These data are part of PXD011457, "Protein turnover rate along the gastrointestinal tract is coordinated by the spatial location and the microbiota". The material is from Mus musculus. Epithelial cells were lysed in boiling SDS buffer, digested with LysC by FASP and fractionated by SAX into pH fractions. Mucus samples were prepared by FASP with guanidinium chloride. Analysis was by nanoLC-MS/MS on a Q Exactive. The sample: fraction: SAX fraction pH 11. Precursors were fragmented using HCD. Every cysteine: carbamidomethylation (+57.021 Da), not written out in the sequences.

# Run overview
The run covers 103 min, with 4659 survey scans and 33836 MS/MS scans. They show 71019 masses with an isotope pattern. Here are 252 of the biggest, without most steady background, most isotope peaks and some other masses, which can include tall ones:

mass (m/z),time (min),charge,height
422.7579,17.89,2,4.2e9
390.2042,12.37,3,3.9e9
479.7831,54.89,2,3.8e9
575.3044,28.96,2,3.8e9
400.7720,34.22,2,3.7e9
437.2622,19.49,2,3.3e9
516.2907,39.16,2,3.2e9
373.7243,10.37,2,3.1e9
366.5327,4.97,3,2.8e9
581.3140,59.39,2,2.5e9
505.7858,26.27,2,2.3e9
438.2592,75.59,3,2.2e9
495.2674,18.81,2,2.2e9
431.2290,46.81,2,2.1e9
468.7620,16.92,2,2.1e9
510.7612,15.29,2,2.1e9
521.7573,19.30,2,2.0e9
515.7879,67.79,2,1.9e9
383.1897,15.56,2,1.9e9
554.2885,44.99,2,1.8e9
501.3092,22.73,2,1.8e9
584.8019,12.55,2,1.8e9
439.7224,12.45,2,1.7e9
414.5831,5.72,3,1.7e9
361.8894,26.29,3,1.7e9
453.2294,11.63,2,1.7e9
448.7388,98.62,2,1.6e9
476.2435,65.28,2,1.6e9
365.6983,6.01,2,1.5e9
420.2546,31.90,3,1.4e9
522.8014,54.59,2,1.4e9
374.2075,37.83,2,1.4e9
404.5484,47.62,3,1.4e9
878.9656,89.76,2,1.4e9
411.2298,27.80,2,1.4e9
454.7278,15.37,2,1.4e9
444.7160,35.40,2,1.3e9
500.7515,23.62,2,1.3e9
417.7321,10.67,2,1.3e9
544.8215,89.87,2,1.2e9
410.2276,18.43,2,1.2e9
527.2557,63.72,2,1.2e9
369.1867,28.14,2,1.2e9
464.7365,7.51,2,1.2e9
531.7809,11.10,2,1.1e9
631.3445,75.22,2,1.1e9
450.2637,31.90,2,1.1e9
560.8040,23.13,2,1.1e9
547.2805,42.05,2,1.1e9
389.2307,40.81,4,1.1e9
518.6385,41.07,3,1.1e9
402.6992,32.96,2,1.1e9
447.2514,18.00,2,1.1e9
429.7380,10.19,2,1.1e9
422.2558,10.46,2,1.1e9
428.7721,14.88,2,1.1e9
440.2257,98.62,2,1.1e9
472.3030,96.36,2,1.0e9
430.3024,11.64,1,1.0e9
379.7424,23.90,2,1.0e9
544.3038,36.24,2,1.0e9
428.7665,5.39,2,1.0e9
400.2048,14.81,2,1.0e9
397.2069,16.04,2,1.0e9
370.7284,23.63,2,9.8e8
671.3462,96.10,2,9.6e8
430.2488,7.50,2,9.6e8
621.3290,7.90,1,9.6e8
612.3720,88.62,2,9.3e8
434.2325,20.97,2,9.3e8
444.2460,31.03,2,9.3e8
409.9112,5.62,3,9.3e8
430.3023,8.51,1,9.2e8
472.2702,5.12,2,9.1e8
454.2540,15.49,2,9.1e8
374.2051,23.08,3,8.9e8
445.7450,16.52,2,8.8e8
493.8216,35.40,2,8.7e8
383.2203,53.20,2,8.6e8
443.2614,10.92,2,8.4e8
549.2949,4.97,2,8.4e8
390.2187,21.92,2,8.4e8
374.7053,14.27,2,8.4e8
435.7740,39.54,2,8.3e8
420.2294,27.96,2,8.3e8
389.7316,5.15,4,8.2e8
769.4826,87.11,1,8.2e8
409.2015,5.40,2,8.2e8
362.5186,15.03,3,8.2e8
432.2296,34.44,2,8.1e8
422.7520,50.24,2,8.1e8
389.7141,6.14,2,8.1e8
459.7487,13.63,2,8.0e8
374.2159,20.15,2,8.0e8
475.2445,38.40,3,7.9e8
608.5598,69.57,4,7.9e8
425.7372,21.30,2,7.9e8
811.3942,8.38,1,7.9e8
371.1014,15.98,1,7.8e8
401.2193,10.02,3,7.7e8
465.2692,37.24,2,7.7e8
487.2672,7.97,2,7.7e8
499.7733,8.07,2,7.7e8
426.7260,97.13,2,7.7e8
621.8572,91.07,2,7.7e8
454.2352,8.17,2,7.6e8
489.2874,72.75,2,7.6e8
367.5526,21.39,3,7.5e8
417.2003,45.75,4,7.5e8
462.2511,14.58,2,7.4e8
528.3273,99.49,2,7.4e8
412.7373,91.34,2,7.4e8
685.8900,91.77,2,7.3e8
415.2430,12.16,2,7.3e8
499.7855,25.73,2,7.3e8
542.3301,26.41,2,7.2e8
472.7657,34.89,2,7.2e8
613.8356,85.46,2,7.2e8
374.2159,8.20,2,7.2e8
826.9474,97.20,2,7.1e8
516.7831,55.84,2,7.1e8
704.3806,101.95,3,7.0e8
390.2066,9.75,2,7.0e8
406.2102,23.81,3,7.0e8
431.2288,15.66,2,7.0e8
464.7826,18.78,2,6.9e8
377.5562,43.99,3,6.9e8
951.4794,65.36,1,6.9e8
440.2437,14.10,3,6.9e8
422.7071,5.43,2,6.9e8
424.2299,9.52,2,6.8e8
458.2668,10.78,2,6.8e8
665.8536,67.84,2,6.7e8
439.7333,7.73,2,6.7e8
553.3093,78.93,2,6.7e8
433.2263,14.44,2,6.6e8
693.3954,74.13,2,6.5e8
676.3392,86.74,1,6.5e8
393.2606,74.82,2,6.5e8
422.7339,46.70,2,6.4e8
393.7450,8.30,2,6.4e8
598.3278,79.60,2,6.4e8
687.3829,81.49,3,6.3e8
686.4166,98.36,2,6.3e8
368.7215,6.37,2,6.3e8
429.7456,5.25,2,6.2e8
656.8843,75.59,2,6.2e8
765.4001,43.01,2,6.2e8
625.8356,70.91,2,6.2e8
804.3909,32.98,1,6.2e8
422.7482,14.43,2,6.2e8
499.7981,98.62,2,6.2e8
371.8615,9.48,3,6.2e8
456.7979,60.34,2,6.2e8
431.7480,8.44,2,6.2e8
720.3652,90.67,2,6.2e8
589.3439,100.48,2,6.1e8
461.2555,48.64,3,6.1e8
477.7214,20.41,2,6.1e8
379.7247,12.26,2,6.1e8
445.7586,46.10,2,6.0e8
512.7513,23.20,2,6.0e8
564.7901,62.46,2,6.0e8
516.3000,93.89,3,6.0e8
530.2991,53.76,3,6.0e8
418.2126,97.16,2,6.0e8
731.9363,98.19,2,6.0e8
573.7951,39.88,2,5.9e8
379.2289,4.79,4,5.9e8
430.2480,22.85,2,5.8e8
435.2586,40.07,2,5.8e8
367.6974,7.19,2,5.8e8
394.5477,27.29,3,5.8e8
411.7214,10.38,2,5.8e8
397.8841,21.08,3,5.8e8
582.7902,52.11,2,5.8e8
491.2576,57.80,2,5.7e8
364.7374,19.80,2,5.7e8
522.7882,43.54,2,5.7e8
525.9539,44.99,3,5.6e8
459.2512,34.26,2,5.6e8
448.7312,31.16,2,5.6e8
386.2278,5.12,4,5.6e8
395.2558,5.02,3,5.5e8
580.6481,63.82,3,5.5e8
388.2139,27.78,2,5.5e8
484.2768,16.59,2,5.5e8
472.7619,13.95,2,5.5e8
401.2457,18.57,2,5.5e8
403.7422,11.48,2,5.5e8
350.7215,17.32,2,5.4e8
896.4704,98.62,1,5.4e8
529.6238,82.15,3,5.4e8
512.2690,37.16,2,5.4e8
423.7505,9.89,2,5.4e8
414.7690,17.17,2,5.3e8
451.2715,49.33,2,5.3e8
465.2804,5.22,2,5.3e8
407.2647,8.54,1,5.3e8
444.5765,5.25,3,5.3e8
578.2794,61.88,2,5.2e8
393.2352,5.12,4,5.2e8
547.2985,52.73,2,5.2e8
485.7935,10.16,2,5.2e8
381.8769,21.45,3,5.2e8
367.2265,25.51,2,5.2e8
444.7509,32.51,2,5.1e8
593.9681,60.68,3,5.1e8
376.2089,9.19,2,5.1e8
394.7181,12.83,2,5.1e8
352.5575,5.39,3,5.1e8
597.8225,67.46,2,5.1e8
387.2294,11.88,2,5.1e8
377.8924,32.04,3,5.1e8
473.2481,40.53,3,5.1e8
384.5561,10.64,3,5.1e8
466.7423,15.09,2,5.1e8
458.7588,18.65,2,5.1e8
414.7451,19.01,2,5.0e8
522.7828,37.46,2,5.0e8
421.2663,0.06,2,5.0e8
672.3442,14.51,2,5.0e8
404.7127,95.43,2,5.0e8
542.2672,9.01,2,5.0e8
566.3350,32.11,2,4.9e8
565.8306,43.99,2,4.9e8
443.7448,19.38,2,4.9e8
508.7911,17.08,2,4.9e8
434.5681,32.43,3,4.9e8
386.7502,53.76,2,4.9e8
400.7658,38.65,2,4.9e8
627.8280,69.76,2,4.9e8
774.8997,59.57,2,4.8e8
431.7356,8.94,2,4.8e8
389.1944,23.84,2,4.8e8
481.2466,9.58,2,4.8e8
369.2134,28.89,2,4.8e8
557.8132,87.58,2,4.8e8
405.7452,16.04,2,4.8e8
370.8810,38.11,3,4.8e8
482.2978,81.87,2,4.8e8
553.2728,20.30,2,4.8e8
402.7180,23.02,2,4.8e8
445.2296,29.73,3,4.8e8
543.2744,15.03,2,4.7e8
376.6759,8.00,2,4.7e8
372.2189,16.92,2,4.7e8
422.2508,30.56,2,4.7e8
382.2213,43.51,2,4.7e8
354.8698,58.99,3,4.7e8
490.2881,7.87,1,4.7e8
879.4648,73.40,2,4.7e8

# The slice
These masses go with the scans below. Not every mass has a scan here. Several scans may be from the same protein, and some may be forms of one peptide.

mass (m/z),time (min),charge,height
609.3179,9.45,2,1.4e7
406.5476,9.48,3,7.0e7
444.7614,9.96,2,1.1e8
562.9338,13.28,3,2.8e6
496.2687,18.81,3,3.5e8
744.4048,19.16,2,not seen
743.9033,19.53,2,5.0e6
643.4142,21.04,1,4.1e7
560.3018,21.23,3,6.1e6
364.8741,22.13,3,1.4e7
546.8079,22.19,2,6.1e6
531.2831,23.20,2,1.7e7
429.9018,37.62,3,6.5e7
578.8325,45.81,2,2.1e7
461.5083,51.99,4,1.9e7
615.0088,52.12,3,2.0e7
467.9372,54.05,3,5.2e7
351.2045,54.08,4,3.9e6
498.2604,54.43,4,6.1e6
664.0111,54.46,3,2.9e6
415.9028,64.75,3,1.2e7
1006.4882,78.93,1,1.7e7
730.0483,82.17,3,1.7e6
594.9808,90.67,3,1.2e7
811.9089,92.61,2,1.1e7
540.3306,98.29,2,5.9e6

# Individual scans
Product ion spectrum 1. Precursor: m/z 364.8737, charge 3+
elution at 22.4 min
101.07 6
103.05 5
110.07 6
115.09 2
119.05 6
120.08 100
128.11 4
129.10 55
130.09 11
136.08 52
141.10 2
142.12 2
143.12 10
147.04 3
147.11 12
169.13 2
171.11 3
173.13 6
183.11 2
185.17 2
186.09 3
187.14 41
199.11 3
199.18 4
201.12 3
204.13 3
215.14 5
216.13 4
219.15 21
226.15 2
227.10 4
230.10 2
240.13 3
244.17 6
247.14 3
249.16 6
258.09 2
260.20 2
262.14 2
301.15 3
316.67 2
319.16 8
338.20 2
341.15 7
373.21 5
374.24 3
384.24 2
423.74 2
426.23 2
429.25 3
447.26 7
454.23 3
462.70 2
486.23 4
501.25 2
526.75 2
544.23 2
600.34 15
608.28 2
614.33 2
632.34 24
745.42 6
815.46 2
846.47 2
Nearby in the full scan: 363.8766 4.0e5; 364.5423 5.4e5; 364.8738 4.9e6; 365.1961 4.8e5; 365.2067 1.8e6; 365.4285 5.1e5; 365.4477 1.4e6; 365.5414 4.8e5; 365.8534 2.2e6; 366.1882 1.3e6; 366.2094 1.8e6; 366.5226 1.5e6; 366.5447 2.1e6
Fragment ions:
- 147.11: y(1) +K
- 262.14: y(2) +D
- 319.16: y(3) +G
- 447.26: y(4) +K
- 632.34: y(6) +GQ
- 316.67: y(6)^2+
- 745.42: y(7) +L
- 373.21: y(7)^2+
- 846.47: y(8) +T
- 423.74: y(8)^2+
- 247.14: b(2) +FV
- 129.10: y(1)-H2O
- 130.09: y(1)-NH3
- 301.15: y(3)-H2O
- 429.25: y(4)-H2O
- 614.33: y(6)-H2O
- 219.15: a(2)
- 143.12: LG-CO internal
- 171.11: LG internal
- 173.13: VT-CO internal
- 183.11: VT-H2O internal
- 186.09: GQ internal
- 187.14: TL-CO internal
- 201.12: VT internal
- 215.14: TL internal
- 101.07: imm. Q
- 120.08: imm. F
Ranking:
1. FVTLGQKGDK (0.99)
From: Mucin 17, cell surface associated (Muc17, E9PWP7)

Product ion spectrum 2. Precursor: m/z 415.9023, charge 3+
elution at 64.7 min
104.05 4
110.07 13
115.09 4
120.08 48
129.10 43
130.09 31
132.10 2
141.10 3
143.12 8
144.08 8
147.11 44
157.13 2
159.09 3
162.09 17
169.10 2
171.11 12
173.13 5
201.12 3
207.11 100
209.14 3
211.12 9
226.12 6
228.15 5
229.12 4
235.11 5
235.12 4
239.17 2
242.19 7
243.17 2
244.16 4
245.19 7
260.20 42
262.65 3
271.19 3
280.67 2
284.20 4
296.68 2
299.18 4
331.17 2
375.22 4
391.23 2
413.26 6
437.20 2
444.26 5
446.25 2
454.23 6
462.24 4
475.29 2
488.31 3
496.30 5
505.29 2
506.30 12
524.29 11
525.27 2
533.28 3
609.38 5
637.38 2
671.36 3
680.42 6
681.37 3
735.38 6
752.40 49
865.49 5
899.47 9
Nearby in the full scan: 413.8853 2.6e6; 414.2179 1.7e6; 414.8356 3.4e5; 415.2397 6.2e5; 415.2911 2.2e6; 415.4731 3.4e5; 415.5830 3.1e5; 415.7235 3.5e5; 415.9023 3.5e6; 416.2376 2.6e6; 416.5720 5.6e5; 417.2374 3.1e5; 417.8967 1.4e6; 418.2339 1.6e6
Fragment ions:
- 147.11: y(1) +K
- 260.20: y(2) +L
- 375.22: y(3) +D
- 488.31: y(4) +L
- 506.30: y(9)^2+
- 235.11: b(2) +SF
- 462.24: b(4) +AR
- 533.28: b(5) +A
- 129.10: y(1)-H2O
- 130.09: y(1)-NH3
- 242.19: y(2)-H2O
- 243.17: y(2)-NH3
- 207.11: a(2)
- 505.29: a(5)
- 141.10: AP-CO internal
- 169.10: AP internal
- 201.12: LD-CO internal
- 226.12: PQ internal
- 228.15: AR internal
- 229.12: LD internal
- 299.18: ARA internal
- 446.25: FARA internal
- 454.23: PQLD internal
- 120.08: imm. F
Ranking:
1. SFARAPQLDLK (0.99)
From: Secretogranin-1 (Chgb, P16014)

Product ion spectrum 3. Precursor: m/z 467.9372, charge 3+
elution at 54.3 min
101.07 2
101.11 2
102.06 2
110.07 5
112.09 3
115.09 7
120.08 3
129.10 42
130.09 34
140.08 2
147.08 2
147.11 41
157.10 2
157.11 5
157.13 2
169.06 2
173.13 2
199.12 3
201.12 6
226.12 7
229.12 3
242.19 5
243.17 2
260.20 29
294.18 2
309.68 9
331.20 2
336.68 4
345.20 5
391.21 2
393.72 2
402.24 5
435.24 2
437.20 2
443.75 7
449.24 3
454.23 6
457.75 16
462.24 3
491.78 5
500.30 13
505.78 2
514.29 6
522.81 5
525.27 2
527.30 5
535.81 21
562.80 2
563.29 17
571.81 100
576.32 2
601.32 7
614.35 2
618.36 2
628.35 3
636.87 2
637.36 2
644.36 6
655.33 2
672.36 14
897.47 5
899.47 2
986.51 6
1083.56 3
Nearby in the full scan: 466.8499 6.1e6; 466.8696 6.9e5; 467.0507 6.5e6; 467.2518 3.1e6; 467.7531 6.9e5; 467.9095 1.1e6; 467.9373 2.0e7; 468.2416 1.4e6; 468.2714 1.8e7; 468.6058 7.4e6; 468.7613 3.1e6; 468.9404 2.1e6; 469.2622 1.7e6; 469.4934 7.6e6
Compared with scan 2, this peptide measures about 156.10 Da heavier. The peaks in common include scan 2's y(1) and y(2). Shifted by that mass: scan 2's b(2) to 391.21 (b(3) here).
Fragment ions:
- 147.11: y(1) +K
- 260.20: y(2) +L
- 391.21: b(3) +RSF
- 462.24: b(4) +A
- 309.68: b(5)^2+ +R
- 345.20: b(6)^2+ +A
- 393.72: b(7)^2+ +P
- 457.75: b(8)^2+ +Q
- 514.29: b(9)^2+ +L
- 571.81: b(10)^2+ +D
- 628.35: b(11)^2+ +L
- 129.10: y(1)-H2O
- 130.09: y(1)-NH3
- 242.19: y(2)-H2O
- 243.17: y(2)-NH3
- 601.32: b(5)-NH3
- 672.36: b(6)-NH3
- 336.68: b(6)-NH3^2+
- 897.47: b(8)-NH3
- 449.24: b(8)-NH3^2+
- 505.78: b(9)-NH3^2+
- 562.80: b(10)-H2O^2+
- 563.29: b(10)-NH3^2+
- 201.12: LD-CO internal
- 226.12: PQ internal
- 229.12: LD internal
- 454.23: PQLD internal
- 101.07: imm. Q
- 101.11: imm. K
- 112.09: imm. R-NH3
- 120.08: imm. F
Ranking:
1. RSFARAPQLDLK (0.99)
From: Secretogranin-1 (Chgb, P16014)

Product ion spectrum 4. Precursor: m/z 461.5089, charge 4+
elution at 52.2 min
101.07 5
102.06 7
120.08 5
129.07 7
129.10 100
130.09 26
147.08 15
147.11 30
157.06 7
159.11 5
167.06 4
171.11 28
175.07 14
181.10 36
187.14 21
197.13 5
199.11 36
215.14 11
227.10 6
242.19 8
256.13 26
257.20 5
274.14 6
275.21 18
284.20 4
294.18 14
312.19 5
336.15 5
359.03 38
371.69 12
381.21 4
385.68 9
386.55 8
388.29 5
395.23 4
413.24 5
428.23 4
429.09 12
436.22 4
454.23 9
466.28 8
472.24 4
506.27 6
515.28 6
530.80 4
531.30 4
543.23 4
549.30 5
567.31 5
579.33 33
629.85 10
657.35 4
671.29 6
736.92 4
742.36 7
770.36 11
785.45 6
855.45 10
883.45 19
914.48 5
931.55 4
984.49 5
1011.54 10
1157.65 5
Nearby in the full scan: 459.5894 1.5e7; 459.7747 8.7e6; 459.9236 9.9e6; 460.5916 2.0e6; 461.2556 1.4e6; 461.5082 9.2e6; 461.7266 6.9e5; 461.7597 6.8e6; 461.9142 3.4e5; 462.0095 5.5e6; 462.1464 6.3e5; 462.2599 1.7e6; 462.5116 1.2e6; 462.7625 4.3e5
Fragment ions:
- 147.11: y(1) +K
- 275.21: y(2) +K
- 388.29: y(3) +L
- 931.55: y(7)
- 466.28: y(7)^2+
- 530.80: y(8)^2+ +E
- 1157.65: y(9) +P
- 579.33: y(9)^2+
- 386.55: y(9)^3+
- 629.85: y(10)^2+ +T
- 736.92: y(12)^2+ +TI
- 785.45: y(13)^2+ +P
- 175.07: b(2) +SS
- 274.14: b(3) +V
- 472.24: b(5) +PT
- 129.10: y(1)-H2O
- 130.09: y(1)-NH3
- 257.20: y(2)-H2O
- 157.06: b(2)-H2O
- 256.13: b(3)-H2O
- 454.23: b(5)-H2O
- 567.31: b(6)-H2O
- 147.08: a(2)
- 294.18: PTI-H2O internal
- 312.19: PTI internal
- 413.24: PTIT internal
- 543.23: PECR internal
- 671.29: PECRQ internal
- 770.36: PECRQV internal
- 101.07: imm. Q
- 102.06: imm. E
- 531.30: y(8)^2+ isotope
Ranking:
1. SSVPTITPECRQVLKK (0.99)
From: Secretogranin-1 (Chgb, P16014)

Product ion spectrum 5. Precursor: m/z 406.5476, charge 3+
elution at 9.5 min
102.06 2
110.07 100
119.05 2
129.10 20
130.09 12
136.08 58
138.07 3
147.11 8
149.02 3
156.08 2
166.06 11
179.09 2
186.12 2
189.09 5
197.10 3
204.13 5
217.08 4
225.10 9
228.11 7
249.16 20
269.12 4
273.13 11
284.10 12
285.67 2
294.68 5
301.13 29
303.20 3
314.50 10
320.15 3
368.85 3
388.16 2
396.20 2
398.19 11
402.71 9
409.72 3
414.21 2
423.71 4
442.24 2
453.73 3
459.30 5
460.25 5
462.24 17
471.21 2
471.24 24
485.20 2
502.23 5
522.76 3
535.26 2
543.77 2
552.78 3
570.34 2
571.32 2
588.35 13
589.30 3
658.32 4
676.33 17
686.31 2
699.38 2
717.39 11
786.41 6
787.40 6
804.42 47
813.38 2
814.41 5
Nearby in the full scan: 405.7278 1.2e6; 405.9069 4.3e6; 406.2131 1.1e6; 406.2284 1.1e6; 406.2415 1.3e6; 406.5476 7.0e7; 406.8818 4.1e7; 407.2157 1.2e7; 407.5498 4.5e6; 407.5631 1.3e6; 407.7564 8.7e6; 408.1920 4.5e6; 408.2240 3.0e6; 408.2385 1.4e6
Fragment ions:
- 147.11: y(1) +K
- 204.13: y(2) +G
- 303.20: y(3) +V
- 459.30: y(4) +R
- 588.35: y(5) +E
- 294.68: y(5)^2+
- 717.39: y(6) +E
- 804.42: y(7) +S
- 402.71: y(7)^2+
- 471.24: y(8)^2+ +H
- 314.50: y(8)^3+
- 552.78: y(9)^2+ +Y
- 368.85: y(9)^3+
- 414.21: b(3) +IYH
- 129.10: y(1)-H2O
- 130.09: y(1)-NH3
- 186.12: y(2)-H2O
- 570.34: y(5)-H2O
- 571.32: y(5)-NH3
- 285.67: y(5)-H2O^2+
- 699.38: y(6)-H2O
- 786.41: y(7)-H2O
- 787.40: y(7)-NH3
- 462.24: y(8)-H2O^2+
- 543.77: y(9)-H2O^2+
- 396.20: b(3)-H2O
- 249.16: a(2)
- 189.09: SE-CO internal
- 197.10: HS-CO internal
- 217.08: SE internal
- 225.10: HS internal
- 273.13: YH-CO internal
- 301.13: YH internal
- 388.16: YHS internal
- 442.24: ERVG internal
- 502.23: SEER internal
- 102.06: imm. E
- 110.07: imm. H
- 136.08: imm. Y
Ranking:
1. IYHSEERVGK (0.99)
From: Secretogranin-1 (Chgb, P16014)

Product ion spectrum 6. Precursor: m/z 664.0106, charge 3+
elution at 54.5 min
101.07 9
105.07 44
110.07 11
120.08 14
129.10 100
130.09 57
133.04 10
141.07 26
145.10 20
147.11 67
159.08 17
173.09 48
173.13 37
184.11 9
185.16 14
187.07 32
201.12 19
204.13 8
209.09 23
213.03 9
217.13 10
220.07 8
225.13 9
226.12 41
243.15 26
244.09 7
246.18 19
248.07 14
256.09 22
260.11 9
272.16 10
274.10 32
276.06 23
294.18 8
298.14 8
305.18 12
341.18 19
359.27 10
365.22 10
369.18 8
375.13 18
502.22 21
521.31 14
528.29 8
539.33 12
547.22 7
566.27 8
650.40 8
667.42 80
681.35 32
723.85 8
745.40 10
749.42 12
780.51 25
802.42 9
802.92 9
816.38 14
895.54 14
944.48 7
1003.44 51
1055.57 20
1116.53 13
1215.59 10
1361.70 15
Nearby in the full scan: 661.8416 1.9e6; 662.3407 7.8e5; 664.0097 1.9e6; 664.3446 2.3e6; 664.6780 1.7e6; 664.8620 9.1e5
Fragment ions:
- 147.11: y(1) +K
- 246.18: y(2) +V
- 359.27: y(3) +L
- 1361.70: y(11)
- 681.35: y(11)^2+
- 745.40: y(12)^2+ +K
- 802.42: y(13)^2+ +N
- 187.07: b(2) +AD
- 274.10: b(3) +S
- 944.48: b(9)
- 816.38: b(14)^2+
- 129.10: y(1)-H2O
- 130.09: y(1)-NH3
- 256.09: b(3)-H2O
- 369.18: b(4)-H2O
- 159.08: a(2)
- 101.07: imm. Q
- 120.08: imm. F
- 133.04: imm. C(cam)
- 802.92: y(13)^2+ isotope
Ranking:
1. ADSINKPFAQRCQDLVK (0.99)
From: Sphingomyelin phosphodiesterase 4 (Smpd4, Q6ZPR5)

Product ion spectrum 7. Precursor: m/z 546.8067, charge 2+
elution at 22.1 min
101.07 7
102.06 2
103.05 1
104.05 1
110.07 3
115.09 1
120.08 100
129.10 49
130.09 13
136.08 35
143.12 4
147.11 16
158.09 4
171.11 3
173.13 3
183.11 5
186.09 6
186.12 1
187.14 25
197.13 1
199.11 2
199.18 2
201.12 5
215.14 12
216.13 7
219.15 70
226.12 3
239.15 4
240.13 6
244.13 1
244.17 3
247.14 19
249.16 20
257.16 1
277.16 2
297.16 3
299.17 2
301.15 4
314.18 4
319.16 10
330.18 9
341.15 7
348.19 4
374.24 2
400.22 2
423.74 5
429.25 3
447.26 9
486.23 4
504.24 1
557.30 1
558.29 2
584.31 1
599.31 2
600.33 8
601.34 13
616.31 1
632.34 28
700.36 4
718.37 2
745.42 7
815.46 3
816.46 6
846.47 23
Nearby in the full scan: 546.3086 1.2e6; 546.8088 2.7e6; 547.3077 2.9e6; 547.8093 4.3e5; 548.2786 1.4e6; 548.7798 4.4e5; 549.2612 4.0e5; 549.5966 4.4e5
The same neutral mass as scan 1, in a different charge state and at about the same time. Recurring here: that scan's b(2), y(1), y(3), y(4), y(6), y(7), y(8) and y(8)^2+.
Fragment ions:
- 147.11: y(1) +K
- 319.16: y(3) +GD
- 447.26: y(4) +K
- 632.34: y(6) +GQ
- 745.42: y(7) +L
- 846.47: y(8) +T
- 423.74: y(8)^2+
- 247.14: b(2) +FV
- 348.19: b(3) +T
- 129.10: y(1)-H2O
- 130.09: y(1)-NH3
- 244.13: y(2)-H2O
- 301.15: y(3)-H2O
- 429.25: y(4)-H2O
- 557.30: y(5)-H2O
- 558.29: y(5)-NH3
- 330.18: b(3)-H2O
- 219.15: a(2)
- 143.12: LG-CO internal
- 158.09: GQ-CO internal
- 171.11: LG internal
- 173.13: VT-CO internal
- 183.11: VT-H2O internal
- 186.09: GQ internal
- 186.12: KG internal
- 187.14: TL-CO internal
- 197.13: TL-H2O internal
- 201.12: VT internal
- 215.14: TL internal
- 257.16: QK internal
- 299.17: LGQ internal
- 314.18: GQK internal
- 400.22: TLGQ internal
- 101.07: imm. Q
- 120.08: imm. F
Ranking:
1. FVTLGQKGDK (0.99)
From: Mucin 17, cell surface associated (Muc17, E9PWP7)

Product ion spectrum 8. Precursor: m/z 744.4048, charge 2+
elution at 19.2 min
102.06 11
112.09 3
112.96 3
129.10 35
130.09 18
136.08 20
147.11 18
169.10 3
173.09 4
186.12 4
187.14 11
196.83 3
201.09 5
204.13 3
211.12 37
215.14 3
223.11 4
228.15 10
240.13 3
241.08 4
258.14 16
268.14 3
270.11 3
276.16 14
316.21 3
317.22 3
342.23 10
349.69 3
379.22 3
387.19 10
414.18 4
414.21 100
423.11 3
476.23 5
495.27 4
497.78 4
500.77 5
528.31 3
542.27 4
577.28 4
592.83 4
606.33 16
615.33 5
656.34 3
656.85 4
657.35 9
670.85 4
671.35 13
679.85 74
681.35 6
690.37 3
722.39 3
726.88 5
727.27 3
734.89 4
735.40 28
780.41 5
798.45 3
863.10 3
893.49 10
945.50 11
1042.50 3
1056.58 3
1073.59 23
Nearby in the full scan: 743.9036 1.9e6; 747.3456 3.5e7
Fragment ions:
- 147.11: y(1) +K
- 276.16: y(2) +E
- 476.23: y(4) +AE
- 577.28: y(5) +T
- 690.37: y(6) +L
- 1073.59: y(9) +QRV
- 228.15: b(2) +AR
- 414.21: b(4) +AD
- 542.27: b(5) +Q
- 349.69: b(6)^2+ +R
- 606.33: b(11)^2+
- 670.85: b(12)^2+ +E
- 129.10: y(1)-H2O
- 130.09: y(1)-NH3
- 258.14: y(2)-H2O
- 387.19: y(3)-H2O
- 211.12: b(2)-NH3
- 681.35: b(6)-NH3
- 780.41: b(7)-NH3
- 893.49: b(8)-NH3
- 497.78: b(9)-NH3^2+
- 734.89: precursor-H2O^2+
- 735.40: precursor-NH3^2+
- 173.09: TA internal
- 187.14: LT-CO internal
- 201.09: AE internal
- 215.14: LT internal
- 102.06: imm. E
- 112.09: imm. R-NH3
- 671.35: b(12)^2+ isotope
Ranking:
1. ARADQRVLTAEEK isolated at M+1 (0.99)
From: Secretogranin-1 (Chgb, P16014)

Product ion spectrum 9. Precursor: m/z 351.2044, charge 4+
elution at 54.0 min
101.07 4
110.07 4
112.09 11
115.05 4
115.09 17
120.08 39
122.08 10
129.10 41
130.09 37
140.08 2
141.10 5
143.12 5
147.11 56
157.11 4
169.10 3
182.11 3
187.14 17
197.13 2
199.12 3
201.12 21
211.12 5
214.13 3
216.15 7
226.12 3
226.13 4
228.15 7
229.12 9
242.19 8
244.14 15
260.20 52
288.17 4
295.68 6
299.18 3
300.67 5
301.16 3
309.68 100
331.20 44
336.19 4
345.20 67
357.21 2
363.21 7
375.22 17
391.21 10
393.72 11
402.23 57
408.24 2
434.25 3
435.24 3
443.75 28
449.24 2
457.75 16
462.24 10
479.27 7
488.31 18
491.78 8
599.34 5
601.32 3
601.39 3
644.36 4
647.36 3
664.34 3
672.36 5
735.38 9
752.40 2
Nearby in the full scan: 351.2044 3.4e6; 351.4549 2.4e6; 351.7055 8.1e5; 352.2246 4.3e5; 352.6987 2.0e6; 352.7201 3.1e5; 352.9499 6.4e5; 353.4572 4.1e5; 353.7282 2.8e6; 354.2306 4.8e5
The same neutral mass as scan 3, in a different charge state and at about the same time. Recurring here: that scan's b(3), b(4), b(5)^2+, b(6)^2+, b(7)^2+, b(8)^2+, y(1) and y(2).
Fragment ions:
- 147.11: y(1) +K
- 260.20: y(2) +L
- 375.22: y(3) +D
- 488.31: y(4) +L
- 357.21: y(6)^2+ +PQ
- 244.14: b(2) +RS
- 391.21: b(3) +F
- 462.24: b(4) +A
- 309.68: b(5)^2+ +R
- 345.20: b(6)^2+ +A
- 393.72: b(7)^2+ +P
- 457.75: b(8)^2+ +Q
- 129.10: y(1)-H2O
- 130.09: y(1)-NH3
- 242.19: y(2)-H2O
- 599.34: y(5)-NH3
- 226.13: b(2)-H2O
- 601.32: b(5)-NH3
- 300.67: b(5)-H2O^2+
- 301.16: b(5)-NH3^2+
- 672.36: b(6)-NH3
- 336.19: b(6)-H2O^2+
- 449.24: b(8)-NH3^2+
- 216.15: a(2)
- 363.21: a(3)
- 434.25: a(4)
- 141.10: AP-CO internal
- 169.10: AP internal
- 201.12: LD-CO internal
- 226.12: PQ internal
- 228.15: AR internal
- 229.12: LD internal
- 299.18: ARA internal
- 101.07: imm. Q
- 112.09: imm. R-NH3
- 120.08: imm. F
Ranking:
1. RSFARAPQLDLK (0.99)
From: Secretogranin-1 (Chgb, P16014)

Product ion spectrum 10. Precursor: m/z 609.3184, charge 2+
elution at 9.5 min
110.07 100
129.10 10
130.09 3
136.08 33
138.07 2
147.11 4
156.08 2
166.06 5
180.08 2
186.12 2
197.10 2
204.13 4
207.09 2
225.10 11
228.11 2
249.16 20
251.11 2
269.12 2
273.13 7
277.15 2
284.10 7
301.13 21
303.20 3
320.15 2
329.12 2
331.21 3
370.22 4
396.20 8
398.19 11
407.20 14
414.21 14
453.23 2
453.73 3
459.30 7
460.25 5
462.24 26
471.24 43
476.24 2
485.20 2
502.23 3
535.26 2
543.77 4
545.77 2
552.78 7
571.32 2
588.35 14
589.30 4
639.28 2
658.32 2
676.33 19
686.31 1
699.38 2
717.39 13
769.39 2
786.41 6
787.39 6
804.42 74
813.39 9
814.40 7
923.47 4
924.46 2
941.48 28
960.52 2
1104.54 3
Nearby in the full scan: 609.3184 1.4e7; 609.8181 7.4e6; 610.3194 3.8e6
Same neutral mass as scan 5, at another charge and at about the same time. Shared peaks include scan 5's y(2), y(3), y(4), y(5), y(6), y(7), y(8)^2+ and y(9)^2+.
Fragment ions:
- 147.11: y(1) +K
- 204.13: y(2) +G
- 303.20: y(3) +V
- 459.30: y(4) +R
- 588.35: y(5) +E
- 717.39: y(6) +E
- 804.42: y(7) +S
- 941.48: y(8) +H
- 471.24: y(8)^2+
- 1104.54: y(9) +Y
- 552.78: y(9)^2+
- 277.15: b(2) +IY
- 414.21: b(3) +H
- 129.10: y(1)-H2O
- 130.09: y(1)-NH3
- 186.12: y(2)-H2O
- 571.32: y(5)-NH3
- 699.38: y(6)-H2O
- 786.41: y(7)-H2O
- 787.39: y(7)-NH3
- 923.47: y(8)-H2O
- 924.46: y(8)-NH3
- 462.24: y(8)-H2O^2+
- 543.77: y(9)-H2O^2+
- 396.20: b(3)-H2O
- 249.16: a(2)
- 197.10: HS-CO internal
- 207.09: HS-H2O internal
- 225.10: HS internal
- 273.13: YH-CO internal
- 301.13: YH internal
- 502.23: SEER internal
- 110.07: imm. H
- 136.08: imm. Y
Ranking:
1. IYHSEERVGK (0.99)
From: Secretogranin-1 (Chgb, P16014)

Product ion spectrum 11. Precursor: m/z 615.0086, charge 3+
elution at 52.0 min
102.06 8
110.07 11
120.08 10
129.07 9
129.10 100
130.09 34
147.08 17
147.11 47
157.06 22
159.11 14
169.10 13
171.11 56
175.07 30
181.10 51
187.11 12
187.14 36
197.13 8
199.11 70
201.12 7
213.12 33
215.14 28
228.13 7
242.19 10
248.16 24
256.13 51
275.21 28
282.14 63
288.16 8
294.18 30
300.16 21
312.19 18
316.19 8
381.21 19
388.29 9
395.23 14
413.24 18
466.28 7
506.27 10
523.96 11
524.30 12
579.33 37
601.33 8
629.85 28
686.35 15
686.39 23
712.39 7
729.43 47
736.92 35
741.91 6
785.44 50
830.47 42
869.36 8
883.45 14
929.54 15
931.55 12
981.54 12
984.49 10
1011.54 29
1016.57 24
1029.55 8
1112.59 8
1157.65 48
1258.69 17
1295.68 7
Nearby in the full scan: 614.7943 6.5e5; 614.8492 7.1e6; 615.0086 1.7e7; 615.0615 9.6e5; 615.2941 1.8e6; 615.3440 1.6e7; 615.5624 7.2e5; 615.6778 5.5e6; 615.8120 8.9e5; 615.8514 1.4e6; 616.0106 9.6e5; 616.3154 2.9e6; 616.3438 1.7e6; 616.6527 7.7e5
Same neutral mass as scan 4, at another charge and at about the same time. Shared peaks include scan 4's y(3), y(7), y(7)^2+, y(9), y(9)^2+, y(10)^2+, y(12)^2+ and y(13)^2+.
Fragment ions:
- 147.11: y(1) +K
- 275.21: y(2) +K
- 388.29: y(3) +L
- 931.55: y(7)
- 466.28: y(7)^2+
- 1157.65: y(9) +PE
- 579.33: y(9)^2+
- 1258.69: y(10) +T
- 629.85: y(10)^2+
- 686.39: y(11)^2+ +I
- 736.92: y(12)^2+ +T
- 785.44: y(13)^2+ +P
- 523.96: y(13)^3+
- 175.07: b(2) +SS
- 129.10: y(1)-H2O
- 130.09: y(1)-NH3
- 157.06: b(2)-H2O
- 256.13: b(3)-H2O
- 147.08: a(2)
- 294.18: PTI-H2O internal
- 312.19: PTI internal
- 316.19: TIT internal
- 413.24: PTIT internal
- 102.06: imm. E
- 524.30: y(13)^3+ isotope
Ranking:
1. SSVPTITPECRQVLKK (0.99)
From: Secretogranin-1 (Chgb, P16014)

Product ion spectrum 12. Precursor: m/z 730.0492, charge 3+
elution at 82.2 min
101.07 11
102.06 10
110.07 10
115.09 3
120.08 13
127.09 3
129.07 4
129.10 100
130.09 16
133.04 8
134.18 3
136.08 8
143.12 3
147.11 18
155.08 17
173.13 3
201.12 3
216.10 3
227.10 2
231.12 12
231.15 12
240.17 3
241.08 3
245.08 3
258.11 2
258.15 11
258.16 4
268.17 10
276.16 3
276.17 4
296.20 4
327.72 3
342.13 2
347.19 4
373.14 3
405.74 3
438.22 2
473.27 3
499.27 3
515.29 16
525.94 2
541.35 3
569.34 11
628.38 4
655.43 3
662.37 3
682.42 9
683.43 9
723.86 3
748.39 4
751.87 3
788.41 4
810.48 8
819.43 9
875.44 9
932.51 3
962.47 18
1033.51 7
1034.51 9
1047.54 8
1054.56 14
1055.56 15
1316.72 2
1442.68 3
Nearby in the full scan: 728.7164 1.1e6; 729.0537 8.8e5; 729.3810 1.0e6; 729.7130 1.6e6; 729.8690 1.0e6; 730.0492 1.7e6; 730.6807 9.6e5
Fragment ions:
- 147.11: y(1) +K
- 515.29: y(4) +PRD
- 258.15: y(4)^2+
- 628.38: y(5) +I
- 788.41: y(6) +C
- 875.44: y(7) +S
- 438.22: y(7)^2+
- 962.47: y(8) +S
- 1033.51: y(9) +A
- 569.34: b(5)
- 682.42: b(6) +I
- 810.48: b(7) +Q
- 405.74: b(7)^2+
- 1054.56: b(9) +ED
- 129.10: y(1)-H2O
- 130.09: y(1)-NH3
- 276.17: b(5)-H2O^2+
- 102.06: a(1)
- 258.16: a(2)
- 541.35: a(5)
- 373.14: QED internal
- 101.07: imm. Q
- 133.04: imm. C(cam)
- 683.43: b(6) isotope
- 1034.51: y(9) isotope
- 1055.56: b(9) isotope
Ranking:
1. ERLGLIQEDVASSCIPRDK isolated at M+2 (0.99)
From: Serine/arginine repetitive matrix protein 2 (Srrm2, Q8BTI8)

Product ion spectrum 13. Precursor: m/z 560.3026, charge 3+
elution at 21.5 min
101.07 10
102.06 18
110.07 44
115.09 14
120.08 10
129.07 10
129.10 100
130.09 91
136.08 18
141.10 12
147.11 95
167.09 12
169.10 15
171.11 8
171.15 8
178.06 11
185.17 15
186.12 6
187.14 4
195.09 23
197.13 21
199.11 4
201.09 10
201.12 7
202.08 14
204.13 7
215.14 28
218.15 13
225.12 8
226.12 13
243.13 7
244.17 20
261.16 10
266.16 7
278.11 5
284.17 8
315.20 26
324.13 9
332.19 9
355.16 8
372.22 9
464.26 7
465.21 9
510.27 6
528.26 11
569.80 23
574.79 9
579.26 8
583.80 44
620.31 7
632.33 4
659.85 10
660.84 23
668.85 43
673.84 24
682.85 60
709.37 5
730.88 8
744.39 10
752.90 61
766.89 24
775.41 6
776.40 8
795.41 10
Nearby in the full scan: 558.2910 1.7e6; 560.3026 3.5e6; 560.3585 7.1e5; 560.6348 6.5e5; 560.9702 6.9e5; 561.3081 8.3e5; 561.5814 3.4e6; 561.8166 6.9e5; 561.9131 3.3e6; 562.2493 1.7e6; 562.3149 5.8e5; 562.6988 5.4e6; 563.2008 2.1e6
Fragment ions:
- 147.11: y(1) +K
- 218.15: y(2) +A
- 315.20: y(3) +P
- 201.09: b(2) +EA
- 583.80: b(10)^2+
- 632.33: b(11)^2+ +P
- 682.85: b(12)^2+ +T
- 766.89: b(14)^2+ +PA
- 129.10: y(1)-H2O
- 130.09: y(1)-NH3
- 201.12: y(2)-NH3
- 795.41: b(7)-NH3
- 510.27: b(9)-H2O^2+
- 574.79: b(10)-H2O^2+
- 673.84: b(12)-H2O^2+
- 102.06: a(1)
- 355.16: PQE internal
- 101.07: imm. Q
Ranking:
1. EAIREGRPQEPTPAK (0.90)
From: Serine/arginine repetitive matrix protein 2 (Srrm2, Q8BTI8)

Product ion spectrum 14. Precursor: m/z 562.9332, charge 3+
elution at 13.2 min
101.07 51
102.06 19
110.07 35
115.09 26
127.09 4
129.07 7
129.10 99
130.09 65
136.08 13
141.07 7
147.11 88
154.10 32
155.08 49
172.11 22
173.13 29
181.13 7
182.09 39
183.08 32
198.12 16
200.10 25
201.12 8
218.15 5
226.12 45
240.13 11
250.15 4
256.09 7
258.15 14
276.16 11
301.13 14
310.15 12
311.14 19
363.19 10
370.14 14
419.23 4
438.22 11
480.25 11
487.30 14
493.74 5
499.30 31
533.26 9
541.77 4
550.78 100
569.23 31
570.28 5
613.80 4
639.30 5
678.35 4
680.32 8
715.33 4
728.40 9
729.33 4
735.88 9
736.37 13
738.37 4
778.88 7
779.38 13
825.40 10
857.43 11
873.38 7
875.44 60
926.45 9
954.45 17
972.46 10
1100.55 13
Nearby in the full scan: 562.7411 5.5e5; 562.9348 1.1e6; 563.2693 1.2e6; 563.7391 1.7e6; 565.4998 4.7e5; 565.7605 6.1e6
Fragment ions:
- 147.11: y(1) +K
- 276.16: y(2) +E
- 363.19: y(3) +S
- 875.44: y(7)
- 438.22: y(7)^2+
- 1100.55: y(9) +PQ
- 550.78: y(9)^2+
- 680.32: y(12)^2+ +GSD
- 200.10: b(2) +QA
- 533.26: b(10)^2+
- 129.10: y(1)-H2O
- 130.09: y(1)-NH3
- 258.15: y(2)-H2O
- 857.43: y(7)-H2O
- 493.74: y(8)-NH3^2+
- 541.77: y(9)-H2O^2+
- 182.09: b(2)-H2O
- 183.08: b(2)-NH3
- 310.15: b(3)-H2O
- 311.14: b(3)-NH3
- 569.23: b(6)-H2O
- 101.07: a(1)
- 172.11: a(2)
- 198.12: PQ-CO internal
- 226.12: PQ internal
- 639.30: PQPRC internal
- 729.33: PRCVSE internal
- 738.37: PQPRCV internal
- 102.06: imm. E
Ranking:
1. QAQGSDPQPRCVSEK (0.99)
From: Sphingomyelin phosphodiesterase 4 (Smpd4, Q6ZPR5)

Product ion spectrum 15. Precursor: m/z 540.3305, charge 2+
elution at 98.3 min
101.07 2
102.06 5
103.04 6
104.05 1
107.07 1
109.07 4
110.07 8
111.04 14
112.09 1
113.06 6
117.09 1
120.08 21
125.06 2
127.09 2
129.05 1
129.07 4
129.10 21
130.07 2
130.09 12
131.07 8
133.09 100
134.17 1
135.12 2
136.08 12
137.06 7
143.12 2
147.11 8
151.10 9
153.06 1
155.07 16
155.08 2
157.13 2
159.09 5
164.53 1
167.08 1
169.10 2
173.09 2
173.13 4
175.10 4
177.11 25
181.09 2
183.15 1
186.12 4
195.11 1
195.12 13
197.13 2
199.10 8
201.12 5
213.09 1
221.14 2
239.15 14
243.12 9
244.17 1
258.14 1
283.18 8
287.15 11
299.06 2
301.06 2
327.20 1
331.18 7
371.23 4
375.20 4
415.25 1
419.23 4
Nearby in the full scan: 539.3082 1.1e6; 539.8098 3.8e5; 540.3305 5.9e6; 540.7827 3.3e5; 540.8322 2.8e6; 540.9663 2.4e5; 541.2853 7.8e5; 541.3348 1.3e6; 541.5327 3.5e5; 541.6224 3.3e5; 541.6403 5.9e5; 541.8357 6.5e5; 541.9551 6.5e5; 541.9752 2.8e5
Fragment ions: none
Ranking: unidentified

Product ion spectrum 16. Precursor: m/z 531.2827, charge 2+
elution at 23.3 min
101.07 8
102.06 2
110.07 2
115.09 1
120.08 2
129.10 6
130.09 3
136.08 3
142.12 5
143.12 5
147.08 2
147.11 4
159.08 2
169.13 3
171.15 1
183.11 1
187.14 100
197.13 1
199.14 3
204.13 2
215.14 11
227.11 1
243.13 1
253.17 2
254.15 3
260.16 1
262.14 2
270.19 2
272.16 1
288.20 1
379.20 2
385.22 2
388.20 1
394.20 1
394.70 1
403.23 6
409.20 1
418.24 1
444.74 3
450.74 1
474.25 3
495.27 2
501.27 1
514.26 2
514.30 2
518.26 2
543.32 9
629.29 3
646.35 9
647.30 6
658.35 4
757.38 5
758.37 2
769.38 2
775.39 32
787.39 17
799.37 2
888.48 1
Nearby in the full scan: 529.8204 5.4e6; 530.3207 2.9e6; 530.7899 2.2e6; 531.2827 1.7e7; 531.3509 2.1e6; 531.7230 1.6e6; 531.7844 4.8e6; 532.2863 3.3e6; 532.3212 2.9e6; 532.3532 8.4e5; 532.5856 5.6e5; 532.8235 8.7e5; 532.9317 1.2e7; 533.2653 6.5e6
Fragment ions: none
Ranking: no confident match

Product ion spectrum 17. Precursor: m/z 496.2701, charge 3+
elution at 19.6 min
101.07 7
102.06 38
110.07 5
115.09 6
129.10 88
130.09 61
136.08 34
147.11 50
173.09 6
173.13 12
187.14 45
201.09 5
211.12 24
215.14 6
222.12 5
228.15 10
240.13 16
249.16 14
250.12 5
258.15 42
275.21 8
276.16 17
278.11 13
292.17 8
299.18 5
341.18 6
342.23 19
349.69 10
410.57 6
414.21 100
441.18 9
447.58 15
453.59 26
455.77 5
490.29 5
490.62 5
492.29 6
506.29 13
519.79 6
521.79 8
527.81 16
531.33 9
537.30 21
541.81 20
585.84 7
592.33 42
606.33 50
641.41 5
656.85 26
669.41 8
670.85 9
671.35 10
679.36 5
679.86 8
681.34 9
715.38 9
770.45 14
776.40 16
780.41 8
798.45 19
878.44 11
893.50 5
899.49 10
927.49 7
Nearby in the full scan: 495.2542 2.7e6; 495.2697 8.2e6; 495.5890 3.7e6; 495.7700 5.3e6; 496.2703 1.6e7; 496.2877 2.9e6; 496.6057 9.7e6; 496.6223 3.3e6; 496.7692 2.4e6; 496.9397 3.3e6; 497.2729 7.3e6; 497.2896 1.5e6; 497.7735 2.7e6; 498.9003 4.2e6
Fragment ions:
- 147.11: y(1) +K
- 276.16: y(2) +E
- 537.30: y(9)^2+
- 228.15: b(2) +AR
- 299.18: b(3) +A
- 414.21: b(4) +D
- 349.69: b(6)^2+ +QR
- 455.77: b(8)^2+ +VL
- 506.29: b(9)^2+ +T
- 541.81: b(10)^2+ +A
- 606.33: b(11)^2+ +E
- 670.85: b(12)^2+ +E
- 129.10: y(1)-H2O
- 130.09: y(1)-NH3
- 258.15: y(2)-H2O
- 211.12: b(2)-NH3
- 681.34: b(6)-NH3
- 341.18: b(6)-NH3^2+
- 780.41: b(7)-NH3
- 893.50: b(8)-NH3
- 173.09: TA internal
- 187.14: LT-CO internal
- 201.09: AE internal
- 215.14: LT internal
- 101.07: imm. Q
- 102.06: imm. E
- 671.35: b(12)^2+ isotope
Ranking:
1. ARADQRVLTAEEK (0.99)
From: Secretogranin-1 (Chgb, P16014)

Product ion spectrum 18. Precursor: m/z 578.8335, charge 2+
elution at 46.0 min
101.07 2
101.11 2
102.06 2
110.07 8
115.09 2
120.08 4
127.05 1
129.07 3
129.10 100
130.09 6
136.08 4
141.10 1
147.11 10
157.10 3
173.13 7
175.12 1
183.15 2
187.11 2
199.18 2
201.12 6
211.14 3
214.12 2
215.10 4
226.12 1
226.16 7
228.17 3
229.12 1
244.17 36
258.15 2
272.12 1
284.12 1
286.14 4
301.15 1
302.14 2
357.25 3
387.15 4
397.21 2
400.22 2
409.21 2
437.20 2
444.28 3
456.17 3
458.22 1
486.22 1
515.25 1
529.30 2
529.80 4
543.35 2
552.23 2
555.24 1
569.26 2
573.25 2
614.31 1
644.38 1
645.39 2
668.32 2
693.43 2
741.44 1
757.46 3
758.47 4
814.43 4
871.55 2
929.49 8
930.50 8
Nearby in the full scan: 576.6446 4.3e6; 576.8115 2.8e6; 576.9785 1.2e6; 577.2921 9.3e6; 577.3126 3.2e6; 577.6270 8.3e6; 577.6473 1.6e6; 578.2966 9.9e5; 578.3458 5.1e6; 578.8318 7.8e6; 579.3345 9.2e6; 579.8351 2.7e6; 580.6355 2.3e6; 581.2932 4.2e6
Fragment ions:
- 147.11: y(1) +K
- 244.17: y(2) +P
- 357.25: y(3) +L
- 444.28: y(4) +S
- 543.35: y(5) +V
- 929.49: y(9)
- 529.30: y(10)^2+ +K
- 228.17: b(2) +VK
- 400.22: b(4) +GD
- 614.31: b(6) +VD
- 129.10: y(1)-H2O
- 130.09: y(1)-NH3
- 226.16: y(2)-H2O
- 211.14: b(2)-NH3
- 272.12: GDV internal
- 284.12: DVS-H2O internal
- 301.15: KGD internal
- 302.14: DVS internal
- 387.15: GDVD internal
- 101.11: imm. K
- 930.50: y(9) isotope
Ranking:
1. VKGDVDVSLPK (0.50)
2. VKGDVDVTVPK (0.40)
From: AHNAK nucleoprotein (Ahnak, E9Q616), if the peptide is right

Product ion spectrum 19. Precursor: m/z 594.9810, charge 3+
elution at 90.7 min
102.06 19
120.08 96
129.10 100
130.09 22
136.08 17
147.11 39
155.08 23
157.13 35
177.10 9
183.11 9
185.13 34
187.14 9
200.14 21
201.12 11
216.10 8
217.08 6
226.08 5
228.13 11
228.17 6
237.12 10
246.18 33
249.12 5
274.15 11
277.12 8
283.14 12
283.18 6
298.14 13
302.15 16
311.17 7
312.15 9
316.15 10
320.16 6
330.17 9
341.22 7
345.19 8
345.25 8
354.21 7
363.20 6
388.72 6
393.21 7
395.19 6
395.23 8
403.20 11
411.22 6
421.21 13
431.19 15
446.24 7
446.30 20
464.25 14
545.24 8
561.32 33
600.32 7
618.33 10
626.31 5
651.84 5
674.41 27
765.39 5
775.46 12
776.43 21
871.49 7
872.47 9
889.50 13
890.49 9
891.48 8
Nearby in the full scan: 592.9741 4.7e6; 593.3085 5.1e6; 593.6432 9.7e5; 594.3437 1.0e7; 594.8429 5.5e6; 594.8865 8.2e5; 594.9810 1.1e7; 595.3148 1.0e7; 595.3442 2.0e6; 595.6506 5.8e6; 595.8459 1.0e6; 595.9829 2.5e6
Fragment ions:
- 147.11: y(1) +K
- 246.18: y(2) +V
- 345.25: y(3) +V
- 446.30: y(4) +T
- 561.32: y(5) +D
- 674.41: y(6) +L
- 775.46: y(7) +T
- 889.50: y(8) +N
- 200.14: b(2) +AK
- 363.20: b(3) +Y
- 464.25: b(4) +T
- 618.33: b(6) +PG
- 765.39: b(7) +F
- 129.10: y(1)-H2O
- 130.09: y(1)-NH3
- 228.17: y(2)-H2O
- 871.49: y(8)-H2O
- 872.47: y(8)-NH3
- 651.84: y(12)-NH3^2+
- 183.11: b(2)-NH3
- 345.19: b(3)-H2O
- 446.24: b(4)-H2O
- 600.32: b(6)-H2O
- 155.08: PG internal
- 201.12: TV internal
- 216.10: NT internal
- 217.08: DT internal
- 249.12: FE-CO internal
- 277.12: FE internal
- 298.14: DTV-H2O internal
- 302.15: PGF internal
- 312.15: TLD-H2O internal
- 316.15: DTV internal
- 330.17: TLD internal
- 393.21: KYT internal
- 403.20: TPGF internal
- 431.19: PGFE internal
- 102.06: imm. E
- 120.08: imm. F
- 136.08: imm. Y
Ranking:
1. AKYTPGFENTLDTVVK (0.99)
From: Mucin 17, cell surface associated (Muc17, E9PWP7)

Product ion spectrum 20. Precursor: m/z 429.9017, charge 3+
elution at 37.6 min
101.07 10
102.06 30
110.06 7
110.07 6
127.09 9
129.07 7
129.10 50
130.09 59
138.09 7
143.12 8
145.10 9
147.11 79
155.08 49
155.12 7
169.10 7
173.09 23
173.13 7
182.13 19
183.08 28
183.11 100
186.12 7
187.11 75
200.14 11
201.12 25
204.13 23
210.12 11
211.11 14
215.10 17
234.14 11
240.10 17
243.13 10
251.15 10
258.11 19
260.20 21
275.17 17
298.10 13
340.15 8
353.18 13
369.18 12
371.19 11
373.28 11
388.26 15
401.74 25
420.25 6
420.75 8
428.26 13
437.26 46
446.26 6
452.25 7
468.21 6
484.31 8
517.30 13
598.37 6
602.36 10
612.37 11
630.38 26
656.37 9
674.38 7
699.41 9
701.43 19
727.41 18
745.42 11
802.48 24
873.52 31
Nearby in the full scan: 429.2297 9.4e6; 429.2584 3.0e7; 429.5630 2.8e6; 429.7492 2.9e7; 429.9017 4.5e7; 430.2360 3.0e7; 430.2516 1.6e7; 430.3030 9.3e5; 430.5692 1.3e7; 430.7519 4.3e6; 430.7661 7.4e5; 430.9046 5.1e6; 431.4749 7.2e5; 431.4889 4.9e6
Fragment ions:
- 147.11: y(1) +K
- 446.26: y(4) +LGE
- 602.36: y(5) +R
- 701.43: y(6) +V
- 802.48: y(7) +T
- 401.74: y(7)^2+
- 873.52: y(8) +A
- 437.26: y(8)^2+
- 129.10: y(1)-H2O
- 130.09: y(1)-NH3
- 183.08: b(2)-H2O
- 298.10: b(3)-H2O
- 468.21: b(5)-H2O
- 102.06: a(1)
- 173.09: a(2)
- 428.26: ATVR internal
Ranking:
1. EADVATVRLGEK (0.98)
From: Secretogranin-1 (Chgb, P16014)

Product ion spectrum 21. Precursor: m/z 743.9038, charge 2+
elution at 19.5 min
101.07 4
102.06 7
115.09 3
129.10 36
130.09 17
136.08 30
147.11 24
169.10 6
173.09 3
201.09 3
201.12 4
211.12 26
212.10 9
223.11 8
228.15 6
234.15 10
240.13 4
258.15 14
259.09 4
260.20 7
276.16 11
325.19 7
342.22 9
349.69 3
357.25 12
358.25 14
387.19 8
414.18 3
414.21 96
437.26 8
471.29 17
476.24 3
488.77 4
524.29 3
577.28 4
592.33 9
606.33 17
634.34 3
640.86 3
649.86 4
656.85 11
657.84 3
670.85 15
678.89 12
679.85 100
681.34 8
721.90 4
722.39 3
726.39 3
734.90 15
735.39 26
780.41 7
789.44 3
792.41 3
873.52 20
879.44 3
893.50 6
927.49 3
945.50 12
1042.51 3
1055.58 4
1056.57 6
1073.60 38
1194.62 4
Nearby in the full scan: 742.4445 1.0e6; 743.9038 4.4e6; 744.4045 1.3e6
The same neutral mass as scan 17, at another charge and at about the same time. Recurring here: scan 17's b(2), b(4), b(6)^2+, b(11)^2+, b(12)^2+, y(1) and y(2).
Fragment ions:
- 147.11: y(1) +K
- 276.16: y(2) +E
- 476.24: y(4) +AE
- 577.28: y(5) +T
- 789.44: y(7) +VL
- 1073.60: y(9) +QR
- 228.15: b(2) +AR
- 414.21: b(4) +AD
- 349.69: b(6)^2+ +QR
- 606.33: b(11)^2+
- 670.85: b(12)^2+ +E
- 129.10: y(1)-H2O
- 130.09: y(1)-NH3
- 258.15: y(2)-H2O
- 387.19: y(3)-H2O
- 1055.58: y(9)-H2O
- 1056.57: y(9)-NH3
- 211.12: b(2)-NH3
- 681.34: b(6)-NH3
- 780.41: b(7)-NH3
- 893.50: b(8)-NH3
- 1194.62: b(11)-NH3
- 734.90: precursor-H2O^2+
- 735.39: precursor-NH3^2+
- 173.09: TA internal
- 201.09: AE internal
- 259.09: EE internal
- 101.07: imm. Q
- 102.06: imm. E
Ranking:
1. ARADQRVLTAEEK (0.99)
From: Secretogranin-1 (Chgb, P16014)

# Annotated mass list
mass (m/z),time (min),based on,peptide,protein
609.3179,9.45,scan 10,IYHSEERVGK,Chgb
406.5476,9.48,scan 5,IYHSEERVGK,Chgb
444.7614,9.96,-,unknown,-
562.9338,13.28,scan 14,QAQGSDPQPRCVSEK,Smpd4
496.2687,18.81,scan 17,ARADQRVLTAEEK,Chgb
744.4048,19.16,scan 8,ARADQRVLTAEEK isolated at M+1,Chgb
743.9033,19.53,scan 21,ARADQRVLTAEEK,Chgb
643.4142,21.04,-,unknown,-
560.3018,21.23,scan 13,EAIREGRPQEPTPAK,Srrm2
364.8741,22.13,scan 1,FVTLGQKGDK,Muc17
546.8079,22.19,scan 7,FVTLGQKGDK,Muc17
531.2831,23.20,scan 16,unknown,-
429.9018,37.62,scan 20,EADVATVRLGEK,Chgb
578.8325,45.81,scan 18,VKGDVDVSLPK (only a guess),"Ahnak, if the peptide is right"
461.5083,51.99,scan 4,SSVPTITPECRQVLKK,Chgb
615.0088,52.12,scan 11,SSVPTITPECRQVLKK,Chgb
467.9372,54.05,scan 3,RSFARAPQLDLK,Chgb
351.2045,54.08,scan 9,RSFARAPQLDLK,Chgb
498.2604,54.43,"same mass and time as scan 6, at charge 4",ADSINKPFAQRCQDLVK,Smpd4
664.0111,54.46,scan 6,ADSINKPFAQRCQDLVK,Smpd4
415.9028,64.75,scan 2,SFARAPQLDLK,Chgb
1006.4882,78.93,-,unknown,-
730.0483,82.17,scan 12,ERLGLIQEDVASSCIPRDK isolated at M+2,Srrm2
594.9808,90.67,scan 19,AKYTPGFENTLDTVVK,Muc17
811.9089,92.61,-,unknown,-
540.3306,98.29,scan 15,unknown,-

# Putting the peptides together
- Scans 1, 7 and 19: 2 peptides of Mucin 17, cell surface associated (Muc17, E9PWP7). These scans cover residues 4258-4273 and 4332-4341 of its 4499 residues.
- Scans 2, 3, 4, 5, 8, 9, 10, 11, 17, 20 and 21: 6 peptides of Secretogranin-1 (Chgb, P16014). These scans cover residues 48-63, 152-161, 320-331, 587-598 and 641-653 of its 677 residues.
- Scans 6 and 14: 2 peptides of Sphingomyelin phosphodiesterase 4 (Smpd4, Q6ZPR5). These scans cover residues 18-34 and 414-428 of its 823 residues.
- Scans 12 and 13: 2 peptides of Serine/arginine repetitive matrix protein 2 (Srrm2, Q8BTI8). These scans cover residues 1131-1149 and 2542-2556 of its 2703 residues.